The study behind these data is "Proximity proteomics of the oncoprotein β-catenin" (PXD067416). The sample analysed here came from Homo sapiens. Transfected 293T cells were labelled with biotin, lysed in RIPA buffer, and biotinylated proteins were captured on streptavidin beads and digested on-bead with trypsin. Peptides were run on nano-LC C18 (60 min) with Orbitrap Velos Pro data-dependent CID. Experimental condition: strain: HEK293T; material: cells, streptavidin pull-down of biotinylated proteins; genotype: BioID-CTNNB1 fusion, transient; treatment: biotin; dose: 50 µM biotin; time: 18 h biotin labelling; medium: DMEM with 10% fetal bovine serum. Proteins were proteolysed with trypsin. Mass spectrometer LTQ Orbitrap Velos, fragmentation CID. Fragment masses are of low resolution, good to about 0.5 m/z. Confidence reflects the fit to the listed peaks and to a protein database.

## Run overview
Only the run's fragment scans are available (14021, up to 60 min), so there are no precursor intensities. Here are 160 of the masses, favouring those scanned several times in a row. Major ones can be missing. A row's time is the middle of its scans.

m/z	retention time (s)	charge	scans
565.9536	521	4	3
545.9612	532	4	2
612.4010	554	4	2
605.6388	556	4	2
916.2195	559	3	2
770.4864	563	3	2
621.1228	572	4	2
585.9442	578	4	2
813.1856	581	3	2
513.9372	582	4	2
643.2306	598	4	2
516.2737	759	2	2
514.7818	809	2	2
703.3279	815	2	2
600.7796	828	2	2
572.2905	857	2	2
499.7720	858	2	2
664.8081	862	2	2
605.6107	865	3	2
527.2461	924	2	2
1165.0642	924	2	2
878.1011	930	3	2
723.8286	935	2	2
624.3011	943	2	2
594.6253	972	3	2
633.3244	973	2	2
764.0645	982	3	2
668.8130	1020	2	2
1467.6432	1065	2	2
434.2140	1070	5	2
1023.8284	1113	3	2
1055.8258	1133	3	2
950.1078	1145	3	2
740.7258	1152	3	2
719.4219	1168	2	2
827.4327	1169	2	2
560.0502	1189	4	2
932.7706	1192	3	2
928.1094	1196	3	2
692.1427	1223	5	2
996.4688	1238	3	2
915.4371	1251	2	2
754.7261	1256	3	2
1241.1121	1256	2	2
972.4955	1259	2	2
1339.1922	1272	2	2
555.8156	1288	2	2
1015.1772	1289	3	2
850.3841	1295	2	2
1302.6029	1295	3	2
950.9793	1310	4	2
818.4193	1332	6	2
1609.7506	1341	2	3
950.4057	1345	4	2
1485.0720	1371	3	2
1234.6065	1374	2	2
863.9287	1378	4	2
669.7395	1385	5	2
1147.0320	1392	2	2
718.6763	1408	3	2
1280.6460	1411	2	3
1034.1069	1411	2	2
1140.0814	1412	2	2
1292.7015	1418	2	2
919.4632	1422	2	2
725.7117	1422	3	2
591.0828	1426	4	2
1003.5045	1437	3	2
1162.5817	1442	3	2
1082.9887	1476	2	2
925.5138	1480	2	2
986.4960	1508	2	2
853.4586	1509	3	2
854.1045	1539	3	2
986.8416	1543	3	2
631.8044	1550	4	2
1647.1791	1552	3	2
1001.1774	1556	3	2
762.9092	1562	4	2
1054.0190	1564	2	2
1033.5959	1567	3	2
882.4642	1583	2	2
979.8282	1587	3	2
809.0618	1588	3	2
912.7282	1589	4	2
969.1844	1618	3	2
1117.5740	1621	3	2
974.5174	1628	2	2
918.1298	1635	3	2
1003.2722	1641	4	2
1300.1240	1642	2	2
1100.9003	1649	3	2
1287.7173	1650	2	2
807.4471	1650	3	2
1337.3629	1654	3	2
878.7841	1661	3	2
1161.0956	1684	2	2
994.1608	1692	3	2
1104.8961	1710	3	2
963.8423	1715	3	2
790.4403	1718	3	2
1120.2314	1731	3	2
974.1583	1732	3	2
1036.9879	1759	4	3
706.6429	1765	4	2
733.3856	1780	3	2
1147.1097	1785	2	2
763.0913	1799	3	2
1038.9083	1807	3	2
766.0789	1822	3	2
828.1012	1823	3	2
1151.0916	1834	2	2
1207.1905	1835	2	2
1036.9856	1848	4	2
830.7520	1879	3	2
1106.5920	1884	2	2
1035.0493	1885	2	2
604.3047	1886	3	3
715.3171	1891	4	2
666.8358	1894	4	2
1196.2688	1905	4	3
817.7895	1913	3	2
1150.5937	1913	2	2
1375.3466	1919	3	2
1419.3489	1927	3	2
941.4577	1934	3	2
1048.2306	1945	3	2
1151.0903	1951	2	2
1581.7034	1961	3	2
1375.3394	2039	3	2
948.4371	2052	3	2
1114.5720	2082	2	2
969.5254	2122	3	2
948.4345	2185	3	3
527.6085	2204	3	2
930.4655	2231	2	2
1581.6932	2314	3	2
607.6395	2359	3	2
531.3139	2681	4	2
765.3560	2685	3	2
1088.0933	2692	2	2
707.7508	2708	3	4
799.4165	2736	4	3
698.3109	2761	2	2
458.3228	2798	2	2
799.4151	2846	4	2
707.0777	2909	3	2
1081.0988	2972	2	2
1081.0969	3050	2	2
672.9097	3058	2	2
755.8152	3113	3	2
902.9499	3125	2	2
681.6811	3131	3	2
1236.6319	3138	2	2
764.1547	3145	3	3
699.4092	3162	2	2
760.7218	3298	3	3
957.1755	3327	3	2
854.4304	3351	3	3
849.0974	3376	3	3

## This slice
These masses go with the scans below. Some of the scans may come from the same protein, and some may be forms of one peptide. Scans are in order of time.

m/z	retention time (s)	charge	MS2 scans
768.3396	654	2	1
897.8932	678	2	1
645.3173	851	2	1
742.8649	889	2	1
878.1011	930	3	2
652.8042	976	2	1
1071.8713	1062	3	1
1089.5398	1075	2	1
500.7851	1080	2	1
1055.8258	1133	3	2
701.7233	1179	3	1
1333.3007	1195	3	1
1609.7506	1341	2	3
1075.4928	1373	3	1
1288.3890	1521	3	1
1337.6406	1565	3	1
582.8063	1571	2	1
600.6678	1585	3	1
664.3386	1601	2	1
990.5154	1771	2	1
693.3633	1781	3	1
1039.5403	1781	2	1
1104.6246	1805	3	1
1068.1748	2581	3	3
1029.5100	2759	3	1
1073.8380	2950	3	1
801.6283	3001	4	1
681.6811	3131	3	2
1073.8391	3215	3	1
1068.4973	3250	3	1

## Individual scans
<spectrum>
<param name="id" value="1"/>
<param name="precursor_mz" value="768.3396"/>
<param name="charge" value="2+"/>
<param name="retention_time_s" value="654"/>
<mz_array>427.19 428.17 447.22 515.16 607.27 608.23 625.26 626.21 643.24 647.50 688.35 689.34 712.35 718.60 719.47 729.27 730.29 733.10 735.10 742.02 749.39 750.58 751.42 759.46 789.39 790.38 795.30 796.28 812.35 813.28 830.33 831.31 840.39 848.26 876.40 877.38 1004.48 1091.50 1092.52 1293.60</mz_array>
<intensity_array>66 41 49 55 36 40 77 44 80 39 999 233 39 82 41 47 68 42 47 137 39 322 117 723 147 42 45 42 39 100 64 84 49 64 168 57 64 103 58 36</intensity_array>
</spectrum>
Proposed sequence: QNSN(deam)SQSTPGSSGQR
Assignment confidence: 75%
Not ruled out: QN(deam)SNSQSTPGSSGQR (prob. 20%)
The site of the modification is ambiguous.
Source protein: Nuclear envelope pore membrane protein POM 121 (POM121, Q96HA1) (or a close relative)
Fragment matches for the first candidate:
mz,ion
447.22,y4
688.35,y7
789.39,y8
876.40,y9
1004.48,y10
1091.50,y11
1293.60,y13
647.50,y13++
848.26,b8
427.19,b4-H2O
515.16,b5-NH3
643.24,b6-NH3
729.27,b7-H2O
730.29,b7-NH3
830.33,b8-H2O
831.31,b8-NH3
759.46,p-H2O++
689.34,y7 M+1
790.38,y8 M+1
877.38,y9 M+1
1092.52,y11 M+1

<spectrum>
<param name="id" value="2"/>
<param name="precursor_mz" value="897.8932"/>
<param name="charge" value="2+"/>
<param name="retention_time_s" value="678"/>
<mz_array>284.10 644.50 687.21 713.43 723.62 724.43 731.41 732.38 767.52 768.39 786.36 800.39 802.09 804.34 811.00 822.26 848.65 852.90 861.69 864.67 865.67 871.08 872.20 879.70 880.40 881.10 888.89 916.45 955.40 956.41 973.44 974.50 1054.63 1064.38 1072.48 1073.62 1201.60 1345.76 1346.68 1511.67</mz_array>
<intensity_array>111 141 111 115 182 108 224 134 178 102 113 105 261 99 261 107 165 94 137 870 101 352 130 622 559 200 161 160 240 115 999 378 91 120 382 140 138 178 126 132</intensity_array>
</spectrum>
Proposed sequence: SSSSTGSEVGGQSTGSN(deam)HK
Assignment confidence: 95%
Not ruled out: none found
Source protein: Trinucleotide repeat-containing gene 6B protein (TNRC6B, Q9UPQ9)
Fragment matches:
mz,ion
284.10,y2
644.50,y6
731.41,y7
916.45,y9
973.44,y10
1072.48,y11
1201.60,y12
1345.76,y14
767.52,y16++
811.00,y17++
822.26,b9
879.70,b10
1064.38,b12
1511.67,b17
713.43,y7-H2O
955.40,y10-H2O
1054.63,y11-H2O
802.09,y17-H2O++
804.34,b9-H2O
888.89,p-H2O++
732.38,y7 M+1
956.41,y10-H2O M+1
974.50,y10 M+1
1073.62,y11 M+1
1346.68,y14 M+1

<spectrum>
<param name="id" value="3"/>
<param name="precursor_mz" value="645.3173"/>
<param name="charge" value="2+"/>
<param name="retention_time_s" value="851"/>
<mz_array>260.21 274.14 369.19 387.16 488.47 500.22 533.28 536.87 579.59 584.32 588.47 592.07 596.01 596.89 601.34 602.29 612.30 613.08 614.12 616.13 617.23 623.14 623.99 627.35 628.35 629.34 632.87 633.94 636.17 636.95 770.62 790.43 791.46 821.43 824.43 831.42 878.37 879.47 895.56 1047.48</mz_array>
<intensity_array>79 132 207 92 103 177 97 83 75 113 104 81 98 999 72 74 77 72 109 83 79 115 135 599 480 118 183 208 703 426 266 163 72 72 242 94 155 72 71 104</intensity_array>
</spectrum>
Proposed sequence: none found

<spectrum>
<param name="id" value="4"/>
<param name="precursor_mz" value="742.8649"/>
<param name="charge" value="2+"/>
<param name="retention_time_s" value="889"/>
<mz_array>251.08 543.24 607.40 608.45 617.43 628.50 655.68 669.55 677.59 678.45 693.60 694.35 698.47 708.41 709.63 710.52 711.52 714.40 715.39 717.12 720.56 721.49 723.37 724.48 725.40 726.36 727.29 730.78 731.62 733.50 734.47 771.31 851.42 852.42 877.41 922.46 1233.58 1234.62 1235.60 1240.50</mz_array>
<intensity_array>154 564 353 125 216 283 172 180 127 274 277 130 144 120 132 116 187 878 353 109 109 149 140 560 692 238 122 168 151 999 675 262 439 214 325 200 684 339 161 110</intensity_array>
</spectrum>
Proposed sequence: TQFDAAHPTNVQR
Assignment confidence: 99%
Not ruled out: none found
Source protein: Catenin beta-1 (CTNNB1, P35222)
Fragment matches:
mz,ion
617.43,y5
714.40,y6
851.42,y7
922.46,y8
628.50,y11++
771.31,b7
733.50,p-H2O++
715.39,y6 M+1
852.42,y7 M+1

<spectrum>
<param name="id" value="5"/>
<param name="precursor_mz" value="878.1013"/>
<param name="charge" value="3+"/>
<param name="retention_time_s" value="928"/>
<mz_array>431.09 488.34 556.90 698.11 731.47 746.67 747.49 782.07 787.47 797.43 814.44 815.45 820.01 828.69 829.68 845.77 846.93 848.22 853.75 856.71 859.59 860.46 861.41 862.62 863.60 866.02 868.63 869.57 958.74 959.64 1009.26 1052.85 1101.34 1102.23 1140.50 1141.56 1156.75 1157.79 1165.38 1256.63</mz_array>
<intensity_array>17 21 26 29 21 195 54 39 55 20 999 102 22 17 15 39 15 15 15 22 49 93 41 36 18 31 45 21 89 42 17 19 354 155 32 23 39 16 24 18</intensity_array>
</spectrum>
Proposed sequence: SSQQPSTPQQAPPGQPQQGTFVAHK with an M+1 precursor
Assignment confidence: 55%
Not ruled out: SSQQPSTPQ(deam)QAPPGQPQQGTFVAHK (prob. 15%); SSQQPSTPQQ(deam)APPGQPQQGTFVAHK (prob. 5%); other (prob. 25%)
Source protein: Zinc finger CCCH domain-containing protein 18 (ZC3H18, Q86VM9), if the peptide is right
Fragment matches for the first candidate:
mz,ion
556.90,y10++
698.11,y13++
746.67,y14++
782.07,y15++
958.74,y18++
1101.34,y21++
820.01,y23+++
1140.50,b11
1141.56,b11 M+1

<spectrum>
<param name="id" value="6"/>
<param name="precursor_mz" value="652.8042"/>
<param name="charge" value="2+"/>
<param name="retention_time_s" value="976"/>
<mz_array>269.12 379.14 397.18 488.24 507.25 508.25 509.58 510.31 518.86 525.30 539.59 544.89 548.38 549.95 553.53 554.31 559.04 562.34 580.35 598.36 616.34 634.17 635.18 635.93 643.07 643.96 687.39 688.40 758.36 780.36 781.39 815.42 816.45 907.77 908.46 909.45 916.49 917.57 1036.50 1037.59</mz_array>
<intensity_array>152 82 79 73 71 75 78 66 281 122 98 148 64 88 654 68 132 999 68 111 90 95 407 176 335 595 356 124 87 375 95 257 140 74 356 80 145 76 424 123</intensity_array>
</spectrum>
Proposed sequence: AAVSHWQQQSY
Assignment confidence: 99%
Not ruled out: none found
Source protein: Catenin beta-1 (CTNNB1, P35222)
Fragment matches:
mz,ion
269.12,y2
397.18,y3
525.30,y4
780.36,b7
908.46,b8
1036.50,b9
518.86,b9++
562.34,b10++
379.14,y3-H2O
507.25,y4-H2O
508.25,y4-NH3
643.96,p-H2O++
781.39,b7 M+1
909.45,b8 M+1
1037.59,b9 M+1

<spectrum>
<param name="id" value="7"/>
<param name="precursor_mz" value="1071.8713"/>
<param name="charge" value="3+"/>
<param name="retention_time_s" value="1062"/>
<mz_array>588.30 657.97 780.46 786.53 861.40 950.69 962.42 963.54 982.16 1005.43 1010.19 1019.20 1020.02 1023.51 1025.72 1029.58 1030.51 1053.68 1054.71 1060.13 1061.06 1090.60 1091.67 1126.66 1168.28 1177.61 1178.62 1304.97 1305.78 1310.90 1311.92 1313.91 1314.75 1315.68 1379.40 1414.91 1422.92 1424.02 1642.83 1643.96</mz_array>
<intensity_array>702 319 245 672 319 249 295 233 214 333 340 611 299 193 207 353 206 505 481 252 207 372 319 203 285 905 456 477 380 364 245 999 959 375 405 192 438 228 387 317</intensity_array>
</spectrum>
Proposed sequence: KAAVSHWQQQSYLDSGIHSGATTTAPSLSGK
Assignment confidence: 90%
Not ruled out: none found
Source protein: Catenin beta-1 (CTNNB1, P35222)
Fragment matches:
mz,ion
588.30,y6
861.40,y9
962.42,y10
1090.60,y12
1177.61,y13
657.97,y14++
786.53,y17++
1025.72,y21++
1310.90,y25++
1379.40,y26++
1422.92,y27++
1029.58,y30+++
780.46,b7
1642.83,b14
950.69,b17++
1019.20,b18++
1126.66,b21++
1313.91,b25++
1010.19,b18-H2O++
1053.68,b19-H2O++
1168.28,b22-H2O++
982.16,y20++ or y28+++
1023.51,b30+++ or y30-H2O+++
1091.67,y12 M+1
1178.62,y13 M+1
1643.96,b14 M+1

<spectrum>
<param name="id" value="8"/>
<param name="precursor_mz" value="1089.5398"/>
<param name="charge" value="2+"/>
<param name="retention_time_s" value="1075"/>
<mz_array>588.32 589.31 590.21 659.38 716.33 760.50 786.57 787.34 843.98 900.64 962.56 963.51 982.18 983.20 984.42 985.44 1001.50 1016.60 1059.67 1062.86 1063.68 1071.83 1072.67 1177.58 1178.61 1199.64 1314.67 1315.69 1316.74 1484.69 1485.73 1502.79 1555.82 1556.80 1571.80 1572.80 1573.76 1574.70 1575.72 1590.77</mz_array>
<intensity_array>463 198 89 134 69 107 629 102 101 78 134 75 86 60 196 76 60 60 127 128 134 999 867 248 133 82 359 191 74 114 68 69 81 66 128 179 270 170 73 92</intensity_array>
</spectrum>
Compared with scan 7, the neutral mass is about 1035.53 Da lighter. Recurring here: that scan's y6, y10, y13 and y17++.
Proposed sequence: QSYLDSGIHSGATTTAPSLSGK
Assignment confidence: 99%
Not ruled out: none found
Source protein: Catenin beta-1 (CTNNB1, P35222)
Fragment matches:
mz,ion
588.32,y6
659.38,y7
760.50,y8
962.56,y10
1177.58,y13
1314.67,y14
1484.69,y16
1571.80,y17
786.57,y17++
843.98,y18++
900.64,y19++
982.18,y20++
1001.50,b9
1590.77,b16
984.42,b9-NH3
1502.79,b15-NH3
1572.80,b16-H2O
1573.76,b16-NH3
963.51,y10 M+1
985.44,b9-NH3 M+1
1178.61,y13 M+1
1315.69,y14 M+1
1485.73,y16 M+1
1574.70,b16-NH3 M+1

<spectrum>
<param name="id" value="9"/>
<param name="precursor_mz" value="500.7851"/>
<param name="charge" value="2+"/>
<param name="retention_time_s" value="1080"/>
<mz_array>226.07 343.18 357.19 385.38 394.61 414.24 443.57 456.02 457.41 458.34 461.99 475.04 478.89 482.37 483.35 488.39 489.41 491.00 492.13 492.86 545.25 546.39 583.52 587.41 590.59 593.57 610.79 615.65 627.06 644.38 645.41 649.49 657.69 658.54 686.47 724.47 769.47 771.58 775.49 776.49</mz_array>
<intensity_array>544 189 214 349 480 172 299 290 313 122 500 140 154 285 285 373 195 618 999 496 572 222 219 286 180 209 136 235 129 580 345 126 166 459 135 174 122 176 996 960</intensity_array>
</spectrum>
Proposed sequence: PQMVSAIVR
Assignment confidence: 98%
Not ruled out: none found
Source protein: Catenin beta-1 (CTNNB1, P35222)
Fragment matches:
mz,ion
545.25,y5
644.38,y6
775.49,y7
226.07,b2
357.19,b3
456.02,b4
492.13,p-H2O++
546.39,y5 M+1

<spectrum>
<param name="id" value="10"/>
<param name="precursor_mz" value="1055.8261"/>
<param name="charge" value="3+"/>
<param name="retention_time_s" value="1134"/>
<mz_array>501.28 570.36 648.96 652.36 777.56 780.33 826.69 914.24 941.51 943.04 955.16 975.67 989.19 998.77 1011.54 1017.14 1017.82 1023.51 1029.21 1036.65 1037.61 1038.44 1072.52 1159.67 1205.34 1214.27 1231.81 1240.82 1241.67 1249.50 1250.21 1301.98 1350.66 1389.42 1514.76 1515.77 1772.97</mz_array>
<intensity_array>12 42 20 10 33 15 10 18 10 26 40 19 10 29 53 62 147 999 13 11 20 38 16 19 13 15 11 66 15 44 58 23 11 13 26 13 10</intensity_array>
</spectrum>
Proposed sequence: AAVSHWQQQSYLDSGIHSGATTTAPS(ph)LSGK
Assignment confidence: 45%
Not ruled out: AAVSHWQQQSYLDSGIHSGATTTAPSLS(ph)GK (prob. 35%); other (prob. 20%)
The site of the modification is ambiguous.
Source protein: Catenin beta-1 (CTNNB1, P35222), if the peptide is right
Fragment matches for the first candidate:
mz,ion
1514.76,b13
955.16,b17++
998.77,b18++
1249.50,b24++
570.36,y6-H3PO4
1072.52,y12-H3PO4
1159.67,y13-H3PO4
648.96,y14-H3PO4++
777.56,y17-H3PO4++
1301.98,y25-H3PO4++
943.04,y27-H3PO4+++
1017.82,b19-H2O++
1240.82,b24-H2O++
1023.51,p-H3PO4+++
1515.77,b13 M+1

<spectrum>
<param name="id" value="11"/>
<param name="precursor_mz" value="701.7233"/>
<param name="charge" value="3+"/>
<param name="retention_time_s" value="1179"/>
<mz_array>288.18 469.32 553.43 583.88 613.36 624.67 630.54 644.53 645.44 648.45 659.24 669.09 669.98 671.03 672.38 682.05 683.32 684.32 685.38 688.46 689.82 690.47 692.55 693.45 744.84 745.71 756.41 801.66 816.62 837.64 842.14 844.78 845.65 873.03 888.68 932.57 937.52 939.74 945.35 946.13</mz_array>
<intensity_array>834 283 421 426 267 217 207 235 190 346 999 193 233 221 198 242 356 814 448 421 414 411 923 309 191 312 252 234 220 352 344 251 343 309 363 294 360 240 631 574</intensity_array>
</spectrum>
Proposed sequence: AGPPVPASHIAPAPVQPPMIR
Assignment confidence: 65%
Not ruled out: other (prob. 35%)
Source protein: AT-rich interactive domain-containing protein 1A (ARID1A, O14497), if the peptide is right
Fragment matches:
mz,ion
288.18,y2
613.36,y5
937.52,y8
469.32,y8++
553.43,y10++
939.74,y18++
583.88,b13++
682.05,b15++
745.71,b16++

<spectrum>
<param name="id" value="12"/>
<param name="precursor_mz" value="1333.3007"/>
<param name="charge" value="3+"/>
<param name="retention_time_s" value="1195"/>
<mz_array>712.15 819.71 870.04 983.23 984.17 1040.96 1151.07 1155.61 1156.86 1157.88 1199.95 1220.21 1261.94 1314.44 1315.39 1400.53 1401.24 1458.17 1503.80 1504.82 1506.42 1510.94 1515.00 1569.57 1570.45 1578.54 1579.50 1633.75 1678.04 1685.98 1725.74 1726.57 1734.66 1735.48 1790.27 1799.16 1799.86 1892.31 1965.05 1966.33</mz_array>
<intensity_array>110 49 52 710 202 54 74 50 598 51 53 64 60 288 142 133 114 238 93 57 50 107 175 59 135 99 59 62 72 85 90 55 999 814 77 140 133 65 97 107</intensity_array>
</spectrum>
Proposed sequence: unidentified

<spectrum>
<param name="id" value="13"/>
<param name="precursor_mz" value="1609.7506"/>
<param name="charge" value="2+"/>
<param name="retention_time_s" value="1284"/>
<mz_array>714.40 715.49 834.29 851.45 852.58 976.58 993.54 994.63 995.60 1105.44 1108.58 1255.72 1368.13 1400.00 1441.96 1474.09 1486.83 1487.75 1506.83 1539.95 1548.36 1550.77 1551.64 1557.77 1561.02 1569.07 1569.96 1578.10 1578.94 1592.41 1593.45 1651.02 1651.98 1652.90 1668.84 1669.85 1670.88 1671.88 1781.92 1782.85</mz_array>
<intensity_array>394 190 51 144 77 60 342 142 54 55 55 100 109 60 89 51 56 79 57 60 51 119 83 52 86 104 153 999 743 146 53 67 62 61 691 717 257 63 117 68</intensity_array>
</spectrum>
Proposed sequence: AAMFPETLDEGM(ox)QIPSTQFDAAHPTNVQR
Assignment confidence: 85%
Not ruled out: other (prob. 15%)
Source protein: Catenin beta-1 (CTNNB1, P35222)
Fragment matches:
mz,ion
714.40,y6
851.45,y7
993.54,y9
1108.58,y10
1255.72,y11
1668.84,y15
1781.92,y16
1105.44,b10
1550.77,b14
715.49,y6 M+1
852.58,y7 M+1
994.63,y9 M+1
1551.64,b14 M+1
1669.85,y15 M+1
1782.85,y16 M+1

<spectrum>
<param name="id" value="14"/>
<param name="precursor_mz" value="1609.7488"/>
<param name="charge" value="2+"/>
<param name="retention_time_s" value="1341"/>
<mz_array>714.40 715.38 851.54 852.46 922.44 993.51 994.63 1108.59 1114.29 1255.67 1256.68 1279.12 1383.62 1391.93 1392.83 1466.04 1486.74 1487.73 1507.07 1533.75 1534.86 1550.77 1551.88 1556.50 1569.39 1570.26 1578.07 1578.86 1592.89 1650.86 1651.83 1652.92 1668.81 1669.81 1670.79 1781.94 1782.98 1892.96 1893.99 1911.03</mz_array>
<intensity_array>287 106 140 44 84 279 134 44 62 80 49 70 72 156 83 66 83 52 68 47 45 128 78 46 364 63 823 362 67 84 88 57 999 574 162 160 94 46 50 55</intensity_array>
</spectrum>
Same precursor as scan 13. A modification may sit on another residue here, which would move the fragments between the two sites. The peaks in common include scan 13's b14, y6, y7, y9, y10, y11, y15 and y16.
Proposed sequence: AAM(ox)FPETLDEGMQIPSTQFDAAHPTNVQR
Assignment confidence: 80%
Not ruled out: AAMFPETLDEGM(ox)QIPSTQFDAAHPTNVQR (prob. 5%)
The site of the modification is ambiguous.
Source protein: Catenin beta-1 (CTNNB1, P35222)
Fragment matches for the first candidate:
mz,ion
714.40,y6
851.54,y7
922.44,y8
993.51,y9
1108.59,y10
1255.67,y11
1383.62,y12
1668.81,y15
1781.94,y16
1114.29,y20++
1391.93,y25++
1550.77,b14
1650.86,y15-H2O
1892.96,y17-NH3
1533.75,b14-NH3
715.38,y6 M+1
852.46,y7 M+1
994.63,y9 M+1
1256.68,y11 M+1
1534.86,b14-NH3 M+1
1551.88,b14 M+1
1669.81,y15 M+1
1782.98,y16 M+1
1893.99,y17-NH3 M+1

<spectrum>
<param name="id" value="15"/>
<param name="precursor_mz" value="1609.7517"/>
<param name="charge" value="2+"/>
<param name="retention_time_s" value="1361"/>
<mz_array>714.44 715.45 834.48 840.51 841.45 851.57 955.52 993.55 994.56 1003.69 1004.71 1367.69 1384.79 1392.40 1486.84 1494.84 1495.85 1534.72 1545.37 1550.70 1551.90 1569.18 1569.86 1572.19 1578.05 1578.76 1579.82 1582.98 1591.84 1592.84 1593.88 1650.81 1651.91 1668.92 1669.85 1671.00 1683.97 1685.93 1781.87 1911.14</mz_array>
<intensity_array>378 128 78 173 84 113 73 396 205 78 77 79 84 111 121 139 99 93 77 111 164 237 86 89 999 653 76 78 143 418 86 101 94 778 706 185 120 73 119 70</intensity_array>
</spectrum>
Proposed sequence: AAM(ox)FPETLDEGMQIPSTQFDAAHPTNVQR
Assignment confidence: 45%
Not ruled out: AAMFPETLDEGM(ox)QIPSTQFDAAHPTNVQR (prob. 45%)
The site of the modification is ambiguous.
Source protein: Catenin beta-1 (CTNNB1, P35222)
Fragment matches for the first candidate:
mz,ion
714.44,y6
851.57,y7
993.55,y9
1668.92,y15
1781.87,y16
955.52,y17++
1550.70,b14
834.48,y7-NH3
1650.81,y15-H2O
715.45,y6 M+1
994.56,y9 M+1
1651.91,y15-H2O M+1
1669.85,y15 M+1

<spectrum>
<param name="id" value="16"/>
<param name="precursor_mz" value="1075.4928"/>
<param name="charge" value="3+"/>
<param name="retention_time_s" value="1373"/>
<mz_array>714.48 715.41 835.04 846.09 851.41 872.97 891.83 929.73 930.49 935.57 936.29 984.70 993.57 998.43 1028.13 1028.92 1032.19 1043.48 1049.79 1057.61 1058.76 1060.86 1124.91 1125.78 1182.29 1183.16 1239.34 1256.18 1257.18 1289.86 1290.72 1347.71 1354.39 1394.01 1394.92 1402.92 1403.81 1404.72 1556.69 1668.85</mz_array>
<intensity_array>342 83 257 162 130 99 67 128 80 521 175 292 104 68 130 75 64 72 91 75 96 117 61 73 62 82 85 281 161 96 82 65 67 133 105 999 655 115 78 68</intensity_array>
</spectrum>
Proposed sequence: AAMFPETLDEGMQIPSTQFDAAHPTNVQR with a sodium ion in place of a proton (+21.982 Da) (unlocalised)
Assignment confidence: 40%
Not ruled out: other (prob. 60%)
Source protein: Catenin beta-1 (CTNNB1, P35222), if the peptide is right
Fragment matches:
mz,ion
714.48,y6
851.41,y7
993.57,y9
1668.85,y15
835.04,y15++
891.83,y16++
1049.79,y19++
1239.34,y22++
1289.86,y23++
1354.39,y24++
1402.92,y25++
935.57,y25+++
984.70,y26+++
998.43,b9
1556.69,b14
1256.18,b23++
715.41,y6 M+1

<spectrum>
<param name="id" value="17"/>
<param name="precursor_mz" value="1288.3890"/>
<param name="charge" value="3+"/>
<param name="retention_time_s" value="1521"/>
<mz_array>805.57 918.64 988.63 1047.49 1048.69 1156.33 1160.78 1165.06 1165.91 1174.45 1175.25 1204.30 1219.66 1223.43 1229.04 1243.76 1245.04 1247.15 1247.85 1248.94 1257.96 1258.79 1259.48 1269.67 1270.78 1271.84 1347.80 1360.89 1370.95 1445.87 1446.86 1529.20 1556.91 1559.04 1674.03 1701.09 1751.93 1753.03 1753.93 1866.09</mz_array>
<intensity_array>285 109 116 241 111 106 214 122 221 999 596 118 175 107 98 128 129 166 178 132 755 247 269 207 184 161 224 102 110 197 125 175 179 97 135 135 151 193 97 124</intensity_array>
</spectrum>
Proposed sequence: KPGILGDSPLGALQPGAQPANPLLGELPAGGGLPPELPPR with an M+1 precursor
Assignment confidence: 55%
Not ruled out: other (prob. 45%)
Source protein: Isoform 2 of Ribonucleoprotein PTB-binding 1 (RAVER1, Q8IY67-2) (or a close relative), if the peptide is right
Fragment matches:
mz,ion
805.57,y7
918.64,y8
1160.78,y12
1257.96,y13
1370.95,y14
1556.91,y16
1219.66,b13
1347.80,b14
1701.09,b18
1247.15,b26++
1258.79,y13 M+1

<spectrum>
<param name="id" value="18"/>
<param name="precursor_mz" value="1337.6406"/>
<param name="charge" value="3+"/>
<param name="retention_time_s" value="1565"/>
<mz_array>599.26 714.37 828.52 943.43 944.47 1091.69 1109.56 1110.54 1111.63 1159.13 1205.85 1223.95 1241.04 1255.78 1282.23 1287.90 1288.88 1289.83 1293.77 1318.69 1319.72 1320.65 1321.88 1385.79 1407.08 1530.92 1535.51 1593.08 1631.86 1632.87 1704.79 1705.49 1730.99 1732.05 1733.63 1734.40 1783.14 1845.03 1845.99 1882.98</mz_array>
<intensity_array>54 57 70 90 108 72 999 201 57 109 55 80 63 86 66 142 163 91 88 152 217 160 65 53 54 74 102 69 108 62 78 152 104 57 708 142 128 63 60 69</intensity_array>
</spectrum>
Proposed sequence: FVAQVGPEIEQFSIEN(deam)STDNPDLWFLHDQNSSAFK
Assignment confidence: 45%
Not ruled out: FVAQVGPEIEQFSIENSTDN(deam)PDLWFLHDQNSSAFK (prob. 10%); FVAQVGPEIEQ(deam)FSIENSTDNPDLWFLHDQNSSAFK (prob. 10%); FVAQVGPEIEQFSIENSTDNPDLWFLHDQNSSAFK with an M+1 precursor (prob. 5%); other (prob. 30%)
Source protein: SURP and G-patch domain-containing protein 2 (SUGP2, Q8IX01), if the peptide is right
Fragment matches for the first candidate:
mz,ion
1293.77,y11
1407.08,y24++
1535.51,y26++
1705.49,y29++
1733.63,y30++
1783.14,y31++
1882.98,y33++
1255.78,y33+++
1288.88,y34+++
828.52,b8

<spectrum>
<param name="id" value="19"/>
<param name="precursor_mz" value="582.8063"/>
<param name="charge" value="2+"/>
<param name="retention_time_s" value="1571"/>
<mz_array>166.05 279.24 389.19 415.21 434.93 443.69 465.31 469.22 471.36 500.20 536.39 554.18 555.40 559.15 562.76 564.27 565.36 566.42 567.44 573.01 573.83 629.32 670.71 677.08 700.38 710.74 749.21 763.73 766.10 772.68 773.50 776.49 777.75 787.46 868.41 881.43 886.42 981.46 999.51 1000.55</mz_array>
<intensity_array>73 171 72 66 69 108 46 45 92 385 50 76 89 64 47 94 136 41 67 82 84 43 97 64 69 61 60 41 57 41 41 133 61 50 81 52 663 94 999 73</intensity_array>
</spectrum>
Proposed sequence: MLGSPVDSVLF
Assignment confidence: 99%
Not ruled out: none found
Source protein: Catenin beta-1 (CTNNB1, P35222)
Fragment matches:
mz,ion
166.05,y1
279.24,y2
465.31,y4
776.49,y7
389.19,b4
700.38,b7
787.46,b8
886.42,b9
999.51,b10
469.22,b5-NH3
567.44,b6-H2O
868.41,b9-H2O
981.46,b10-H2O
573.83,p-H2O++
1000.55,b10 M+1

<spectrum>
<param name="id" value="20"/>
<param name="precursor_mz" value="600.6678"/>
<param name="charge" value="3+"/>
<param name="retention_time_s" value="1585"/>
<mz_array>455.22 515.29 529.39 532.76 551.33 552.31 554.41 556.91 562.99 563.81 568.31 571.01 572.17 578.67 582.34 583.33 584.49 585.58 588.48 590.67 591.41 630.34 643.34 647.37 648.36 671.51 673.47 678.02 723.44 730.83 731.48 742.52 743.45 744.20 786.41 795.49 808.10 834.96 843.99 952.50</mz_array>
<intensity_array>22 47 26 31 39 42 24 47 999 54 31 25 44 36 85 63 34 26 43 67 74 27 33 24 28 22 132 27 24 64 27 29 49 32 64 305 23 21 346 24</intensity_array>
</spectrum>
Proposed sequence: LDSVSQISNIDLLNLR
Assignment confidence: 80%
Not ruled out: other (prob. 20%)
Source protein: Kinesin-like protein KIF20B (KIF20B, Q96Q89), if the peptide is right
Fragment matches:
mz,ion
515.29,y4
843.99,y15++
630.34,b6

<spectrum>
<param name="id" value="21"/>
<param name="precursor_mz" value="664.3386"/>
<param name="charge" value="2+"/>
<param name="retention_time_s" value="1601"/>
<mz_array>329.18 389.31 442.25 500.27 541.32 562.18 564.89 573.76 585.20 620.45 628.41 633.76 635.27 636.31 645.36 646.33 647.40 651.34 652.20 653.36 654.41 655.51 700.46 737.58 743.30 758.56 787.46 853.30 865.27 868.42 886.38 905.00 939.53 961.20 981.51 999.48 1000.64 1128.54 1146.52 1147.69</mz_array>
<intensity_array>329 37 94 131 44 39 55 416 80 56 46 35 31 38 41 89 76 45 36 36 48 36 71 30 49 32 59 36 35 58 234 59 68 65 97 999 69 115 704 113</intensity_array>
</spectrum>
Against scan 19, the neutral mass is about 163.06 Da heavier. The peaks in common include scan 19's b4, b7, b8, b9 and b10. Shifted by that mass: that scan's y1 to 329.18 (y2 here), y2 to 442.25 (y3 here), y4 to 628.41 (y5 here), y7 to 939.53 (y8 here).
Proposed sequence: MLGSPVDSVLFY
Assignment confidence: 99%
Not ruled out: none found
Source protein: Catenin beta-1 (CTNNB1, P35222)
Fragment matches:
mz,ion
329.18,y2
442.25,y3
541.32,y4
628.41,y5
743.30,y6
939.53,y8
389.31,b4
585.20,b6
700.46,b7
787.46,b8
886.38,b9
999.48,b10
1146.52,b11
868.42,b9-H2O
981.51,b10-H2O
1128.54,b11-H2O
1000.64,b10 M+1
1147.69,b11 M+1

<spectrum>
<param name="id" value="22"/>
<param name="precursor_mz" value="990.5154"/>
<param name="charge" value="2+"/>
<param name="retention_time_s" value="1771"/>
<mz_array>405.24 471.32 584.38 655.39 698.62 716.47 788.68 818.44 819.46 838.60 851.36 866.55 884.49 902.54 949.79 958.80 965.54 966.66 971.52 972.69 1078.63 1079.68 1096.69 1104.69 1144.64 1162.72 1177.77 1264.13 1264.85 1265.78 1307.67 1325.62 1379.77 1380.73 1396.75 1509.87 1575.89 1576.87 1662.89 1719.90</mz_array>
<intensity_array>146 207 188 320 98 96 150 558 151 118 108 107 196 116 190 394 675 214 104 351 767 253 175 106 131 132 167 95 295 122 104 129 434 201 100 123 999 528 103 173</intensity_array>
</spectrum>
Proposed sequence: M(ox)LGSPVDSVLFYAITTLH
Assignment confidence: 99%
Not ruled out: none found
Source protein: Catenin beta-1 (CTNNB1, P35222)
Fragment matches:
mz,ion
471.32,y4
584.38,y5
655.39,y6
818.44,y7
965.54,y8
1078.63,y9
1177.77,y10
1264.85,y11
1379.77,y12
1575.89,y14
788.68,y14++
1662.89,y15
1719.90,y16
405.24,b4
716.47,b7
902.54,b9
1162.72,b11
1325.62,b12
1396.75,b13
1509.87,b14
884.49,b9-H2O
1144.64,b11-H2O
1307.67,b12-H2O
819.46,y7 M+1
966.66,y8 M+1
1079.68,y9 M+1
1265.78,y11 M+1
1380.73,y12 M+1
1576.87,y14 M+1

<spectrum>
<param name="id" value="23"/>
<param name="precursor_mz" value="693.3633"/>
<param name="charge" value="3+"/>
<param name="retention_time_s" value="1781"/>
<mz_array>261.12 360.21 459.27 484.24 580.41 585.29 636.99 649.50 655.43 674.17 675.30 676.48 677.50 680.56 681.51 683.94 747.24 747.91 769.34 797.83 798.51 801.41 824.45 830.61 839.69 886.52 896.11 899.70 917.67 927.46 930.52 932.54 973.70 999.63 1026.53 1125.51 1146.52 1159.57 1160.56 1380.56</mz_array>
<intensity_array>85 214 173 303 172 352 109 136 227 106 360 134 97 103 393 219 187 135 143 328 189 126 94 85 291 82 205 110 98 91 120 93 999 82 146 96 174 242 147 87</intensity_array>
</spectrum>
Relative to scan 21, the neutral mass is about 750.41 Da heavier. The peaks in common include that scan's b9, b10 and b11.
Proposed sequence: MLGSPVDSVLFYAITTLHN
Assignment confidence: 99%
Not ruled out: none found
Source protein: Catenin beta-1 (CTNNB1, P35222)
Fragment matches:
mz,ion
484.24,y4
932.54,y8
917.67,y17++
886.52,b9
999.63,b10
1146.52,b11
655.43,b12++
1380.56,b13
797.83,b15++
973.70,b18++
839.69,b16-H2O++
896.11,b17-H2O++
585.29,y5 or b6
747.24,y13++ or b14++
769.34,y7 or b8-H2O

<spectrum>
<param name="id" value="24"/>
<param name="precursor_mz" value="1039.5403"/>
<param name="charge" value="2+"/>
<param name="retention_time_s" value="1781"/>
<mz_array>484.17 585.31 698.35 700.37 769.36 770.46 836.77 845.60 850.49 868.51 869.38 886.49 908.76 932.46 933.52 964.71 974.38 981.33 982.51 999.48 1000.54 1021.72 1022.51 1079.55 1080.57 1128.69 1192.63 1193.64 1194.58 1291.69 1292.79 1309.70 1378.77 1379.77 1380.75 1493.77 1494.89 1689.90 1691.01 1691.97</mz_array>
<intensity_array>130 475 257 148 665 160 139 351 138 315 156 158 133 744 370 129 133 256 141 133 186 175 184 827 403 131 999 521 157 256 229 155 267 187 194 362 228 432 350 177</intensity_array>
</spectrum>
Same neutral mass as scan 23, at another charge and at about the same time. Recurring here: scan 23's b9, b10, b13, y4 and y8.
Proposed sequence: MLGSPVDSVLFYAITTLHN
Assignment confidence: 99%
Not ruled out: none found
Source protein: Catenin beta-1 (CTNNB1, P35222)
Fragment matches:
mz,ion
484.17,y4
698.35,y6
932.46,y8
1079.55,y9
1192.63,y10
1291.69,y11
1378.77,y12
1493.77,y13
1689.90,y15
845.60,y15++
700.37,b7
886.49,b9
999.48,b10
1309.70,b12
1380.75,b13
868.51,b9-H2O
1128.69,b11-H2O
585.31,y5 or b6
769.36,y7 or b8-H2O
869.38,b9-H2O M+1
933.52,y8 M+1
1080.57,y9 M+1
1193.64,y10 M+1
1292.79,y11 M+1
1379.77,y12 M+1
1494.89,y13 M+1
1691.01,y15 M+1

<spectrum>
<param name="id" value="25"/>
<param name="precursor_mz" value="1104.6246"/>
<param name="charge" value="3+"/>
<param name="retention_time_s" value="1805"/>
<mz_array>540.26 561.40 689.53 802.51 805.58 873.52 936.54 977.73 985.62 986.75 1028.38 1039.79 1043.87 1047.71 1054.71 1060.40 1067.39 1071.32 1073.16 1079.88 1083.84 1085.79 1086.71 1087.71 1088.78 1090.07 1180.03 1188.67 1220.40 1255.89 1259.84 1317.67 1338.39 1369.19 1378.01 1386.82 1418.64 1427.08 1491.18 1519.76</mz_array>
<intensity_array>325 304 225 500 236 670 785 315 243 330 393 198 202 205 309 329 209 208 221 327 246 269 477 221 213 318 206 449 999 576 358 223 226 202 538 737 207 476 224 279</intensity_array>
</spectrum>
Proposed sequence: QGLLGAPPAMPLLN(deam)GPALSTALLQLALQTQGQK
Assignment confidence: 65%
Not ruled out: QGLLGAPPAMPLLNGPALSTALLQ(deam)LALQTQGQK (prob. 20%); other (prob. 15%)
The site of the modification is ambiguous.
Source protein: Isoform 2 of Ribonucleoprotein PTB-binding 1 (RAVER1, Q8IY67-2) (or a close relative)
Fragment matches for the first candidate:
mz,ion
561.40,y5
689.53,y6
802.51,y7
873.52,y8
1083.84,y21++
1188.67,y23++
1338.39,y26++
1386.82,y27++
540.26,b6
805.58,b9
936.54,b10
1259.84,b13
1220.40,b25++
1255.89,b26++
1427.08,b29++
1491.18,b30++
1519.76,b31++
977.73,b21-H2O++
986.75,b21++ or y9

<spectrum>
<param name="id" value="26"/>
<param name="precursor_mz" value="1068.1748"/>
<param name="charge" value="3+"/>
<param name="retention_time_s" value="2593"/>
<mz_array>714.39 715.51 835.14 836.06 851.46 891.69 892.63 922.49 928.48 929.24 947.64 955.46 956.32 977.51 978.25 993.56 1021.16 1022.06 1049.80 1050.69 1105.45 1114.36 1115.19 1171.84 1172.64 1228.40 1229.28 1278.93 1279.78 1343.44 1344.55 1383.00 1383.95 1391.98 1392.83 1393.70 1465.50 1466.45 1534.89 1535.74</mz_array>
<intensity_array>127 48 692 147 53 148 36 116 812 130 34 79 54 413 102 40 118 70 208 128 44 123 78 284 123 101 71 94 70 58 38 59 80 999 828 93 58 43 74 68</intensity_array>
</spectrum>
Compared with scan 13, the neutral mass is about 15.98 Da lighter. Recurring here: scan 13's y6, y7 and y9. Shifted by that mass: scan 13's b14 to 1534.89.
Proposed sequence: AAMFPETLDEGMQIPSTQFDAAHPTNVQR
Assignment confidence: 99%
Not ruled out: none found
Source protein: Catenin beta-1 (CTNNB1, P35222)
Fragment matches:
mz,ion
714.39,y6
851.46,y7
922.49,y8
993.56,y9
1383.95,y12
835.14,y15++
891.69,y16++
955.46,y17++
1049.80,y19++
1114.36,y20++
1171.84,y21++
1228.40,y22++
1278.93,y23++
1343.44,y24++
1391.98,y25++
928.48,y25+++
1465.50,y26++
977.51,y26+++
1534.89,b14
1021.16,y18++ or y27+++
715.51,y6 M+1
1535.74,b14 M+1

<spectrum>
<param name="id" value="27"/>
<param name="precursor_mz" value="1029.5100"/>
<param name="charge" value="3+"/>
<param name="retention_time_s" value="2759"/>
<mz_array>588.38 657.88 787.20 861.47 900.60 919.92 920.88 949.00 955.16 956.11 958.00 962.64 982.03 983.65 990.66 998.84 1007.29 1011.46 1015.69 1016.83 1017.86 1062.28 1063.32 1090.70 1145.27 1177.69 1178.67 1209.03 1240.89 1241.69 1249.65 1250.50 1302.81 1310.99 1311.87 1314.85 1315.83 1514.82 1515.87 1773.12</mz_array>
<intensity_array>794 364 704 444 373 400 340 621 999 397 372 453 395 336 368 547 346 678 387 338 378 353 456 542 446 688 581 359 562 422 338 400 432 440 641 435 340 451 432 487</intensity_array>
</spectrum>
Proposed sequence: AAVSHWQQQSYLDSGIHSGATTTAPSLSGK with an M+1 precursor
Assignment confidence: 85%
Not ruled out: other (prob. 15%)
Source protein: Catenin beta-1 (CTNNB1, P35222)
Fragment matches:
mz,ion
588.38,y6
861.47,y9
962.64,y10
1090.70,y12
1177.69,y13
1314.85,y14
900.60,y19++
1310.99,y25++
919.92,y26+++
949.00,y27+++
1514.82,b13
955.16,b17++
998.84,b18++
1249.65,b24++
982.03,y20++ or y28+++
1178.67,y13 M+1
1315.83,y14 M+1
1515.87,b13 M+1

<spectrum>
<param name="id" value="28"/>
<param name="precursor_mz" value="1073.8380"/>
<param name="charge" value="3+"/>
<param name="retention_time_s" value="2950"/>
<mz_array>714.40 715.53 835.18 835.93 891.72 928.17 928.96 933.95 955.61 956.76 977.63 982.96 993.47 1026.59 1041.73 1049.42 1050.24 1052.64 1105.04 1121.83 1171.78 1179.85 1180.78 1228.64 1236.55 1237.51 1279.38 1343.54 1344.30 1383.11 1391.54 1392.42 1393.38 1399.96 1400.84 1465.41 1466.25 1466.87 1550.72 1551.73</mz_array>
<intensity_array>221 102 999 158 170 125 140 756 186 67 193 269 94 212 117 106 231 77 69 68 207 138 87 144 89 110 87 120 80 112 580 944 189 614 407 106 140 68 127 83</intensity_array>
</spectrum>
Proposed sequence: AAM(ox)FPETLDEGMQIPSTQFDAAHPTNVQR with an M+1 precursor
Assignment confidence: 45%
Not ruled out: AAM(ox)FPETLDEGMQIPSTQ(deam)FDAAHPTNVQR (prob. 20%); AAM(ox)FPETLDEGMQ(deam)IPSTQFDAAHPTNVQR (prob. 15%); other (prob. 20%)
Source protein: Catenin beta-1 (CTNNB1, P35222), if the peptide is right
Fragment matches for the first candidate:
mz,ion
714.40,y6
993.47,y9
835.18,y15++
891.72,y16++
955.61,y17++
1049.42,y19++
1171.78,y21++
1391.54,y25++
928.17,y25+++
1465.41,y26++
1550.72,b14
1237.51,y11-H2O
1466.87,y13-H2O
715.53,y6 M+1
1551.73,b14 M+1

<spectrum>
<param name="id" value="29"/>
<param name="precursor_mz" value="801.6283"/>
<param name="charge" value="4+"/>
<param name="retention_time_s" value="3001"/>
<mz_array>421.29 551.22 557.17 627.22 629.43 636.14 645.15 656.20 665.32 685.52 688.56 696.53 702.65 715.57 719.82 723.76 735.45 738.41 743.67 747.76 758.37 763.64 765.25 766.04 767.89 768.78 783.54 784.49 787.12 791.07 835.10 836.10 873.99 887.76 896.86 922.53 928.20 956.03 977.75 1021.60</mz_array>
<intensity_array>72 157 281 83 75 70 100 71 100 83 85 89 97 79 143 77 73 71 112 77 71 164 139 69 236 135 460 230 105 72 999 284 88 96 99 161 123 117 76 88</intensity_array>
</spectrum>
Proposed sequence: AAMFPETLDEGMQIPSTQFDAAHPTN(deam)VQR
Assignment confidence: 25%
Not ruled out: AAMFPETLDEGMQIPSTQFDAAHPTNVQ(deam)R (prob. 20%); AAMFPETLDEGMQIPSTQ(deam)FDAAHPTNVQR (prob. 20%); AAMFPETLDEGMQIPSTQFDAAHPTNVQR with an M+1 precursor (prob. 15%); other (prob. 20%)
Source protein: Catenin beta-1 (CTNNB1, P35222), if the peptide is right
Fragment matches for the first candidate:
mz,ion
715.57,y6
787.12,y14++
835.10,y15++
956.03,y17++
1021.60,y18++
421.29,b4
767.89,b14++
743.67,y20+++ or y13++

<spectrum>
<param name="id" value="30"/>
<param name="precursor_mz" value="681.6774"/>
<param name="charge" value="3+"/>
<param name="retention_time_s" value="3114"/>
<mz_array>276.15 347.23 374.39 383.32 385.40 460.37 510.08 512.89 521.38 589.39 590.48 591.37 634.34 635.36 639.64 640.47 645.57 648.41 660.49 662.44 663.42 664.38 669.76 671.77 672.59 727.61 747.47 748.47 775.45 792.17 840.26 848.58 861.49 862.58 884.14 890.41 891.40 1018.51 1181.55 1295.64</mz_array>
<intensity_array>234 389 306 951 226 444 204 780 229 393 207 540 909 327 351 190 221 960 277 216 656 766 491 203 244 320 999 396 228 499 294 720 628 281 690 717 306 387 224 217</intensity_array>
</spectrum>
Proposed sequence: HAVVNLINYQDDAELATR with an M+1 precursor
Assignment confidence: 80%
Not ruled out: other (prob. 20%)
Source protein: Catenin beta-1 (CTNNB1, P35222), if the peptide is right
Fragment matches:
mz,ion
276.15,y2
347.23,y3
460.37,y4
589.39,y5
660.49,y6
775.45,y7
890.41,y8
1018.51,y9
510.08,y9++
1181.55,y10
591.37,y10++
1295.64,y11
648.41,y11++
521.38,b5
747.47,b7
374.39,b7++
861.49,b8
512.89,b9++
727.61,b13++
792.17,b14++
848.58,b15++
884.14,b16++
634.34,b6 or b11++
748.47,b7 M+1
862.58,b8 M+1
891.40,y8 M+1

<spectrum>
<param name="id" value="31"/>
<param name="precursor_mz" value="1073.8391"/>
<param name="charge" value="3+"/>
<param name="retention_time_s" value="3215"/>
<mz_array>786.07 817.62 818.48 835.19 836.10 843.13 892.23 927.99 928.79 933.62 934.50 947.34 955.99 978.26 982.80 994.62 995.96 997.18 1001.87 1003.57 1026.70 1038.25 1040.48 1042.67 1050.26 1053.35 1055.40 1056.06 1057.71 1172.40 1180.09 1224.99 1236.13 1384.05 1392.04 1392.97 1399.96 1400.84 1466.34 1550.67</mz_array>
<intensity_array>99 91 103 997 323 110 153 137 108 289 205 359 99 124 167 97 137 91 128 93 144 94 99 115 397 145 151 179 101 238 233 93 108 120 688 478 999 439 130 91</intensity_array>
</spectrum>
Proposed sequence: AAMFPETLDEGM(ox)QIPSTQFDAAHPTN(deam)VQR
Assignment confidence: 35%
Not ruled out: AAMFPETLDEGM(ox)QIPSTQFDAAHPTNVQ(deam)R (prob. 25%); AAMFPETLDEGM(ox)QIPSTQFDAAHPTNVQR with an M+1 precursor (prob. 15%); AAMFPETLDEGM(ox)QIPSTQ(deam)FDAAHPTNVQR (prob. 5%); other (prob. 20%)
Source protein: Catenin beta-1 (CTNNB1, P35222), if the peptide is right
Fragment matches for the first candidate:
mz,ion
994.62,y9
835.19,y15++
892.23,y16++
955.99,y17++
1180.09,y21++
1399.96,y25++
1026.70,y27+++
1050.26,y28+++
1550.67,b14
1056.06,b19++
982.80,b18++ or y26+++

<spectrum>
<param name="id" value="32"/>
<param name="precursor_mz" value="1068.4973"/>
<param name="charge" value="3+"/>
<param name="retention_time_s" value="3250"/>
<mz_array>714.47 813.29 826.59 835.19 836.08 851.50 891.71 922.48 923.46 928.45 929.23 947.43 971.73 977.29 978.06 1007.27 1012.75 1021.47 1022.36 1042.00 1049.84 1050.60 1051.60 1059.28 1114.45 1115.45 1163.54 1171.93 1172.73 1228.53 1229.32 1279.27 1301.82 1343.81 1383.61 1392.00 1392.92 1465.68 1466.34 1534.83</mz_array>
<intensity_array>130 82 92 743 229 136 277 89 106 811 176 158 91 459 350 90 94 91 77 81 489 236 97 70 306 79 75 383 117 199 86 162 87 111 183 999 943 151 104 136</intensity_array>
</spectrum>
Proposed sequence: AAMFPETLDEGMQIPSTQ(deam)FDAAHPTNVQR
Assignment confidence: 50%
Not ruled out: AAMFPETLDEGMQ(deam)IPSTQFDAAHPTNVQR (prob. 25%); other (prob. 25%)
The site of the modification is ambiguous.
Source protein: Catenin beta-1 (CTNNB1, P35222), if the peptide is right
Fragment matches for the first candidate:
mz,ion
714.47,y6
851.50,y7
922.48,y8
835.19,y15++
1049.84,y19++
1114.45,y20++
1171.93,y21++
1228.53,y22++
1279.27,y23++
1343.81,y24++
1392.00,y25++
1465.68,y26++
1534.83,b14
826.59,y15-H2O++
1012.75,y18-H2O++
1021.47,y18++ or y27+++

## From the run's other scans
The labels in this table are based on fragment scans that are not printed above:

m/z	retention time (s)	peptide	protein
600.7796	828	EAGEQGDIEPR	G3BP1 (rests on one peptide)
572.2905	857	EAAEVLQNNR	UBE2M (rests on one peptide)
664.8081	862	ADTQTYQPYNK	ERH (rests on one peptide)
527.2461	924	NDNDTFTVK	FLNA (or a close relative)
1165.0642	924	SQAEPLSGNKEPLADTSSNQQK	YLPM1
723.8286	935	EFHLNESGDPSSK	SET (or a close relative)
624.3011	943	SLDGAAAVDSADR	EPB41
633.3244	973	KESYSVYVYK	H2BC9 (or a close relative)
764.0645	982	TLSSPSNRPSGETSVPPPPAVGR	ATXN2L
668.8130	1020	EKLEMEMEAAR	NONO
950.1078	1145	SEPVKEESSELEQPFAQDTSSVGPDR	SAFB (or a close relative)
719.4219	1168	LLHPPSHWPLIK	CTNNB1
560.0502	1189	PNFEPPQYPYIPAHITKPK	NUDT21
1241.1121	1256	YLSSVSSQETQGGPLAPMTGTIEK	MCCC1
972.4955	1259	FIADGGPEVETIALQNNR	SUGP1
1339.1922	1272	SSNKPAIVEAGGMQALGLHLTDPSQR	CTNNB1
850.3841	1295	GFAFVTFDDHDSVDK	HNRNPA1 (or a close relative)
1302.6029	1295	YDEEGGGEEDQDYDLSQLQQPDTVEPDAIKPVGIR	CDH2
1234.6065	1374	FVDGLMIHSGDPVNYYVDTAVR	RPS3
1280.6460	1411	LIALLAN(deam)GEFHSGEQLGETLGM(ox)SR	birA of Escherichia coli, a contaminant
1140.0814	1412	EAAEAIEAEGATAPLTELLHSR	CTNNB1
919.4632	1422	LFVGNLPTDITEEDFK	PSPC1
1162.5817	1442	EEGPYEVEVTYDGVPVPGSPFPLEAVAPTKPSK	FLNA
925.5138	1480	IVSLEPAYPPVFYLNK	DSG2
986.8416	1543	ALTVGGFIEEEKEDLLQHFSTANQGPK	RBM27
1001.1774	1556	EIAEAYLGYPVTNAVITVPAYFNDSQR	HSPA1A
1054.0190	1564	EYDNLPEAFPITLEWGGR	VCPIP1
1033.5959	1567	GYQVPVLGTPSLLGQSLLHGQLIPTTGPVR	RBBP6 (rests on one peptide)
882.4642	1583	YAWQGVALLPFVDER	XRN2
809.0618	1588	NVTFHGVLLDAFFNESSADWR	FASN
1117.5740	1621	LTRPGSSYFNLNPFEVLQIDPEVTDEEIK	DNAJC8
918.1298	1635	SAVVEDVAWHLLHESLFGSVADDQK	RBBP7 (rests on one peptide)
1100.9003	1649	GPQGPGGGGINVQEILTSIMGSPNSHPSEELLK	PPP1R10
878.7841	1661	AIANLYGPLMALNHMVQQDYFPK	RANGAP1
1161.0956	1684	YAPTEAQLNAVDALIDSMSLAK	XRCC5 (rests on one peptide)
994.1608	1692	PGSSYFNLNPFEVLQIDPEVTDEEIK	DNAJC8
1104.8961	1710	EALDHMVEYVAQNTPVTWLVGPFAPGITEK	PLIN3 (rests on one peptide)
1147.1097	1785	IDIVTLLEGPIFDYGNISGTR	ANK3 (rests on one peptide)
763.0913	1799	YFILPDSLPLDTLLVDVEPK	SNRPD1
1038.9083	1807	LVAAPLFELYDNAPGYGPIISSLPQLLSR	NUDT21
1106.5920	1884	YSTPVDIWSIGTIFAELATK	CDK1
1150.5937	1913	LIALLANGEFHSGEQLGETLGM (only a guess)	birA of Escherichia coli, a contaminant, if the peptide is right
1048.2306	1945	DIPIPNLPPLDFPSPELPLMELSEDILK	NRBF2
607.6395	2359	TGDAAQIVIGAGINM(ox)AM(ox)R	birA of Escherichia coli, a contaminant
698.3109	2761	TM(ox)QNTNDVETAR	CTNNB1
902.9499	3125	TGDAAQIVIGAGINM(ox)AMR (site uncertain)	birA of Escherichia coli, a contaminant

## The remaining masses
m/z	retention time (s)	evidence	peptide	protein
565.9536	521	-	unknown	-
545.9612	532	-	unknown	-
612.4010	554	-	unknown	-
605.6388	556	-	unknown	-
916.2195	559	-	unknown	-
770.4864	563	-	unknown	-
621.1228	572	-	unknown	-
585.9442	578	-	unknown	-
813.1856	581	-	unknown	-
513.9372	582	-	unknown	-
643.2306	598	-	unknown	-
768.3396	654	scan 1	QNSN(deam)SQSTPGSSGQR (site uncertain)	POM121 (or a close relative)
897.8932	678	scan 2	SSSSTGSEVGGQSTGSN(deam)HK	TNRC6B
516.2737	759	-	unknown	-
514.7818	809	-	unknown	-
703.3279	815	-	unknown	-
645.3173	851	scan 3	unknown	-
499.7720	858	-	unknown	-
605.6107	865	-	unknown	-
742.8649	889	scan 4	TQFDAAHPTNVQR	CTNNB1
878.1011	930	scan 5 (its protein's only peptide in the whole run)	SSQQPSTPQQAPPGQPQQGTFVAHK with an M+1 precursor (uncertain)	ZC3H18, if the peptide is right (rests on one peptide)
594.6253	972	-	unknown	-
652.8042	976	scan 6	AAVSHWQQQSY	CTNNB1
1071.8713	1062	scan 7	KAAVSHWQQQSYLDSGIHSGATTTAPSLSGK	CTNNB1
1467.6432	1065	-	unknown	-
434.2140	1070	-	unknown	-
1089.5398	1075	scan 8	QSYLDSGIHSGATTTAPSLSGK	CTNNB1
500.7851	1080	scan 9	PQMVSAIVR	CTNNB1
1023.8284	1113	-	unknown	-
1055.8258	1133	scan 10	AAVSHWQQQSYLDSGIHSGATTTAPS(ph)LSGK (only a guess)	CTNNB1, if the peptide is right
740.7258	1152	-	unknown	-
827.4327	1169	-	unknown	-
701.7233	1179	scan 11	AGPPVPASHIAPAPVQPPMIR (uncertain)	ARID1A, if the peptide is right
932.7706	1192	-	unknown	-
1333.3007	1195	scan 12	unknown	-
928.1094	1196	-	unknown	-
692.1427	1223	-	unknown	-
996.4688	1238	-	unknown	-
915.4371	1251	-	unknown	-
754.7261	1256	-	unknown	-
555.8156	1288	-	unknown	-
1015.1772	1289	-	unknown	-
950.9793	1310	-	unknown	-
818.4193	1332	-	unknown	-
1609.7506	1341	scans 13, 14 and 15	AAMFPETLDEGM(ox)QIPSTQFDAAHPTNVQR	CTNNB1
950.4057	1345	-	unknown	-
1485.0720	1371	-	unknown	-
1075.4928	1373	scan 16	AAMFPETLDEGMQIPSTQFDAAHPTNVQR plus a sodium ion in place of a proton (+21.982 Da), site not determined (only a guess)	CTNNB1, if the peptide is right
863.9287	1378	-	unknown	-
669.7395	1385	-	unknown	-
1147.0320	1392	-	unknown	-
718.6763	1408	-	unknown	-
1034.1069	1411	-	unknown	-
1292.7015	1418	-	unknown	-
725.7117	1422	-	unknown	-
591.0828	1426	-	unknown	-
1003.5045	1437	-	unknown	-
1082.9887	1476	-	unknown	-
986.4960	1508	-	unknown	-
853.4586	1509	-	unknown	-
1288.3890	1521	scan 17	KPGILGDSPLGALQPGAQPANPLLGELPAGGGLPPELPPR with an M+1 precursor (uncertain)	RAVER1 (or a close relative), if the peptide is right
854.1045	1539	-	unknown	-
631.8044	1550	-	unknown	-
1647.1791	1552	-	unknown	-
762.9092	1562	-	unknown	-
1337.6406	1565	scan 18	FVAQVGPEIEQFSIEN(deam)STDNPDLWFLHDQNSSAFK (only a guess)	SUGP2, if the peptide is right
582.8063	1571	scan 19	MLGSPVDSVLF	CTNNB1
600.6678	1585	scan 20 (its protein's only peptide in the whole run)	LDSVSQISNIDLLNLR (uncertain)	KIF20B, if the peptide is right (rests on one peptide)
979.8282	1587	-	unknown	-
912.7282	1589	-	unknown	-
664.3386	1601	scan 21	MLGSPVDSVLFY	CTNNB1
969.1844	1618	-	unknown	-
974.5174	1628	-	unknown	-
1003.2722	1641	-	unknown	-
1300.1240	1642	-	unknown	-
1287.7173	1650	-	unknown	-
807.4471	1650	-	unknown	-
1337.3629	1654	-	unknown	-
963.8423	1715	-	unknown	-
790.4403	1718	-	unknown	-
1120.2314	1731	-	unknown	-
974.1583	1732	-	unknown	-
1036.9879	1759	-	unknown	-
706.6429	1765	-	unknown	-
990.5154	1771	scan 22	M(ox)LGSPVDSVLFYAITTLH	CTNNB1
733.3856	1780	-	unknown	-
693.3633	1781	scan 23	MLGSPVDSVLFYAITTLHN	CTNNB1
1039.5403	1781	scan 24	MLGSPVDSVLFYAITTLHN	CTNNB1
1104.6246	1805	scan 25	QGLLGAPPAMPLLN(deam)GPALSTALLQLALQTQGQK (site uncertain)	RAVER1 (or a close relative)
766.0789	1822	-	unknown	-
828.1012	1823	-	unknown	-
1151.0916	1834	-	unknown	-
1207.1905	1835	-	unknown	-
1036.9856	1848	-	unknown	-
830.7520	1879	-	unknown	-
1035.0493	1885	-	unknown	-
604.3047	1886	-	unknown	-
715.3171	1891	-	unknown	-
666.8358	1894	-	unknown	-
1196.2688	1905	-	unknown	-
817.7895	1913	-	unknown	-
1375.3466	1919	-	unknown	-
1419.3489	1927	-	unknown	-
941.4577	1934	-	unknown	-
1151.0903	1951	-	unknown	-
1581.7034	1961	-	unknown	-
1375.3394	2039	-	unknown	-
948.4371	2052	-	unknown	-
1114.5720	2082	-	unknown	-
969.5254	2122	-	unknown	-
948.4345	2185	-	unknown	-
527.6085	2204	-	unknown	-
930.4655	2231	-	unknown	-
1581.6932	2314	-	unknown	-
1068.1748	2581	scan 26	AAMFPETLDEGMQIPSTQFDAAHPTNVQR	CTNNB1
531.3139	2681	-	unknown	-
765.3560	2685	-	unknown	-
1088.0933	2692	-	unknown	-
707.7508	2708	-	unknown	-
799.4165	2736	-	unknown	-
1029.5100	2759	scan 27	AAVSHWQQQSYLDSGIHSGATTTAPSLSGK with an M+1 precursor	CTNNB1
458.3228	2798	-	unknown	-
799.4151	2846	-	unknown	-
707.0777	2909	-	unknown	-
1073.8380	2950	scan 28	AAM(ox)FPETLDEGMQIPSTQFDAAHPTNVQR with an M+1 precursor (only a guess)	CTNNB1, if the peptide is right
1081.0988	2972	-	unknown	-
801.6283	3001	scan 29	AAMFPETLDEGMQIPSTQFDAAHPTN(deam)VQR (only a guess)	CTNNB1, if the peptide is right
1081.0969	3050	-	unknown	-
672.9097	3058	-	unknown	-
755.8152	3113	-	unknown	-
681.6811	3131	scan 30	HAVVNLINYQDDAELATR with an M+1 precursor (uncertain)	CTNNB1, if the peptide is right
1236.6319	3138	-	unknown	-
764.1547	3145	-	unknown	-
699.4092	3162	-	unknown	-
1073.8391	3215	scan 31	AAMFPETLDEGM(ox)QIPSTQFDAAHPTN(deam)VQR (only a guess)	CTNNB1, if the peptide is right
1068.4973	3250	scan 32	AAMFPETLDEGMQIPSTQ(deam)FDAAHPTNVQR (only a guess)	CTNNB1, if the peptide is right
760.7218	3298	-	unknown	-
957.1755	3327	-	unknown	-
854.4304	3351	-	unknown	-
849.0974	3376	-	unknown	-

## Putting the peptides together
- Scans 4, 6, 7, 8, 9, 13, 14, 15, 19, 21, 22, 23, 24, 26 and 27: 11 peptides of Catenin beta-1 (CTNNB1, P35222). These scans cover residues 19-49, 96-124, 192-200 and 243-261 of its 781 residues. Scans 10, 16, 28, 29, 30, 31 and 32 may belong here too.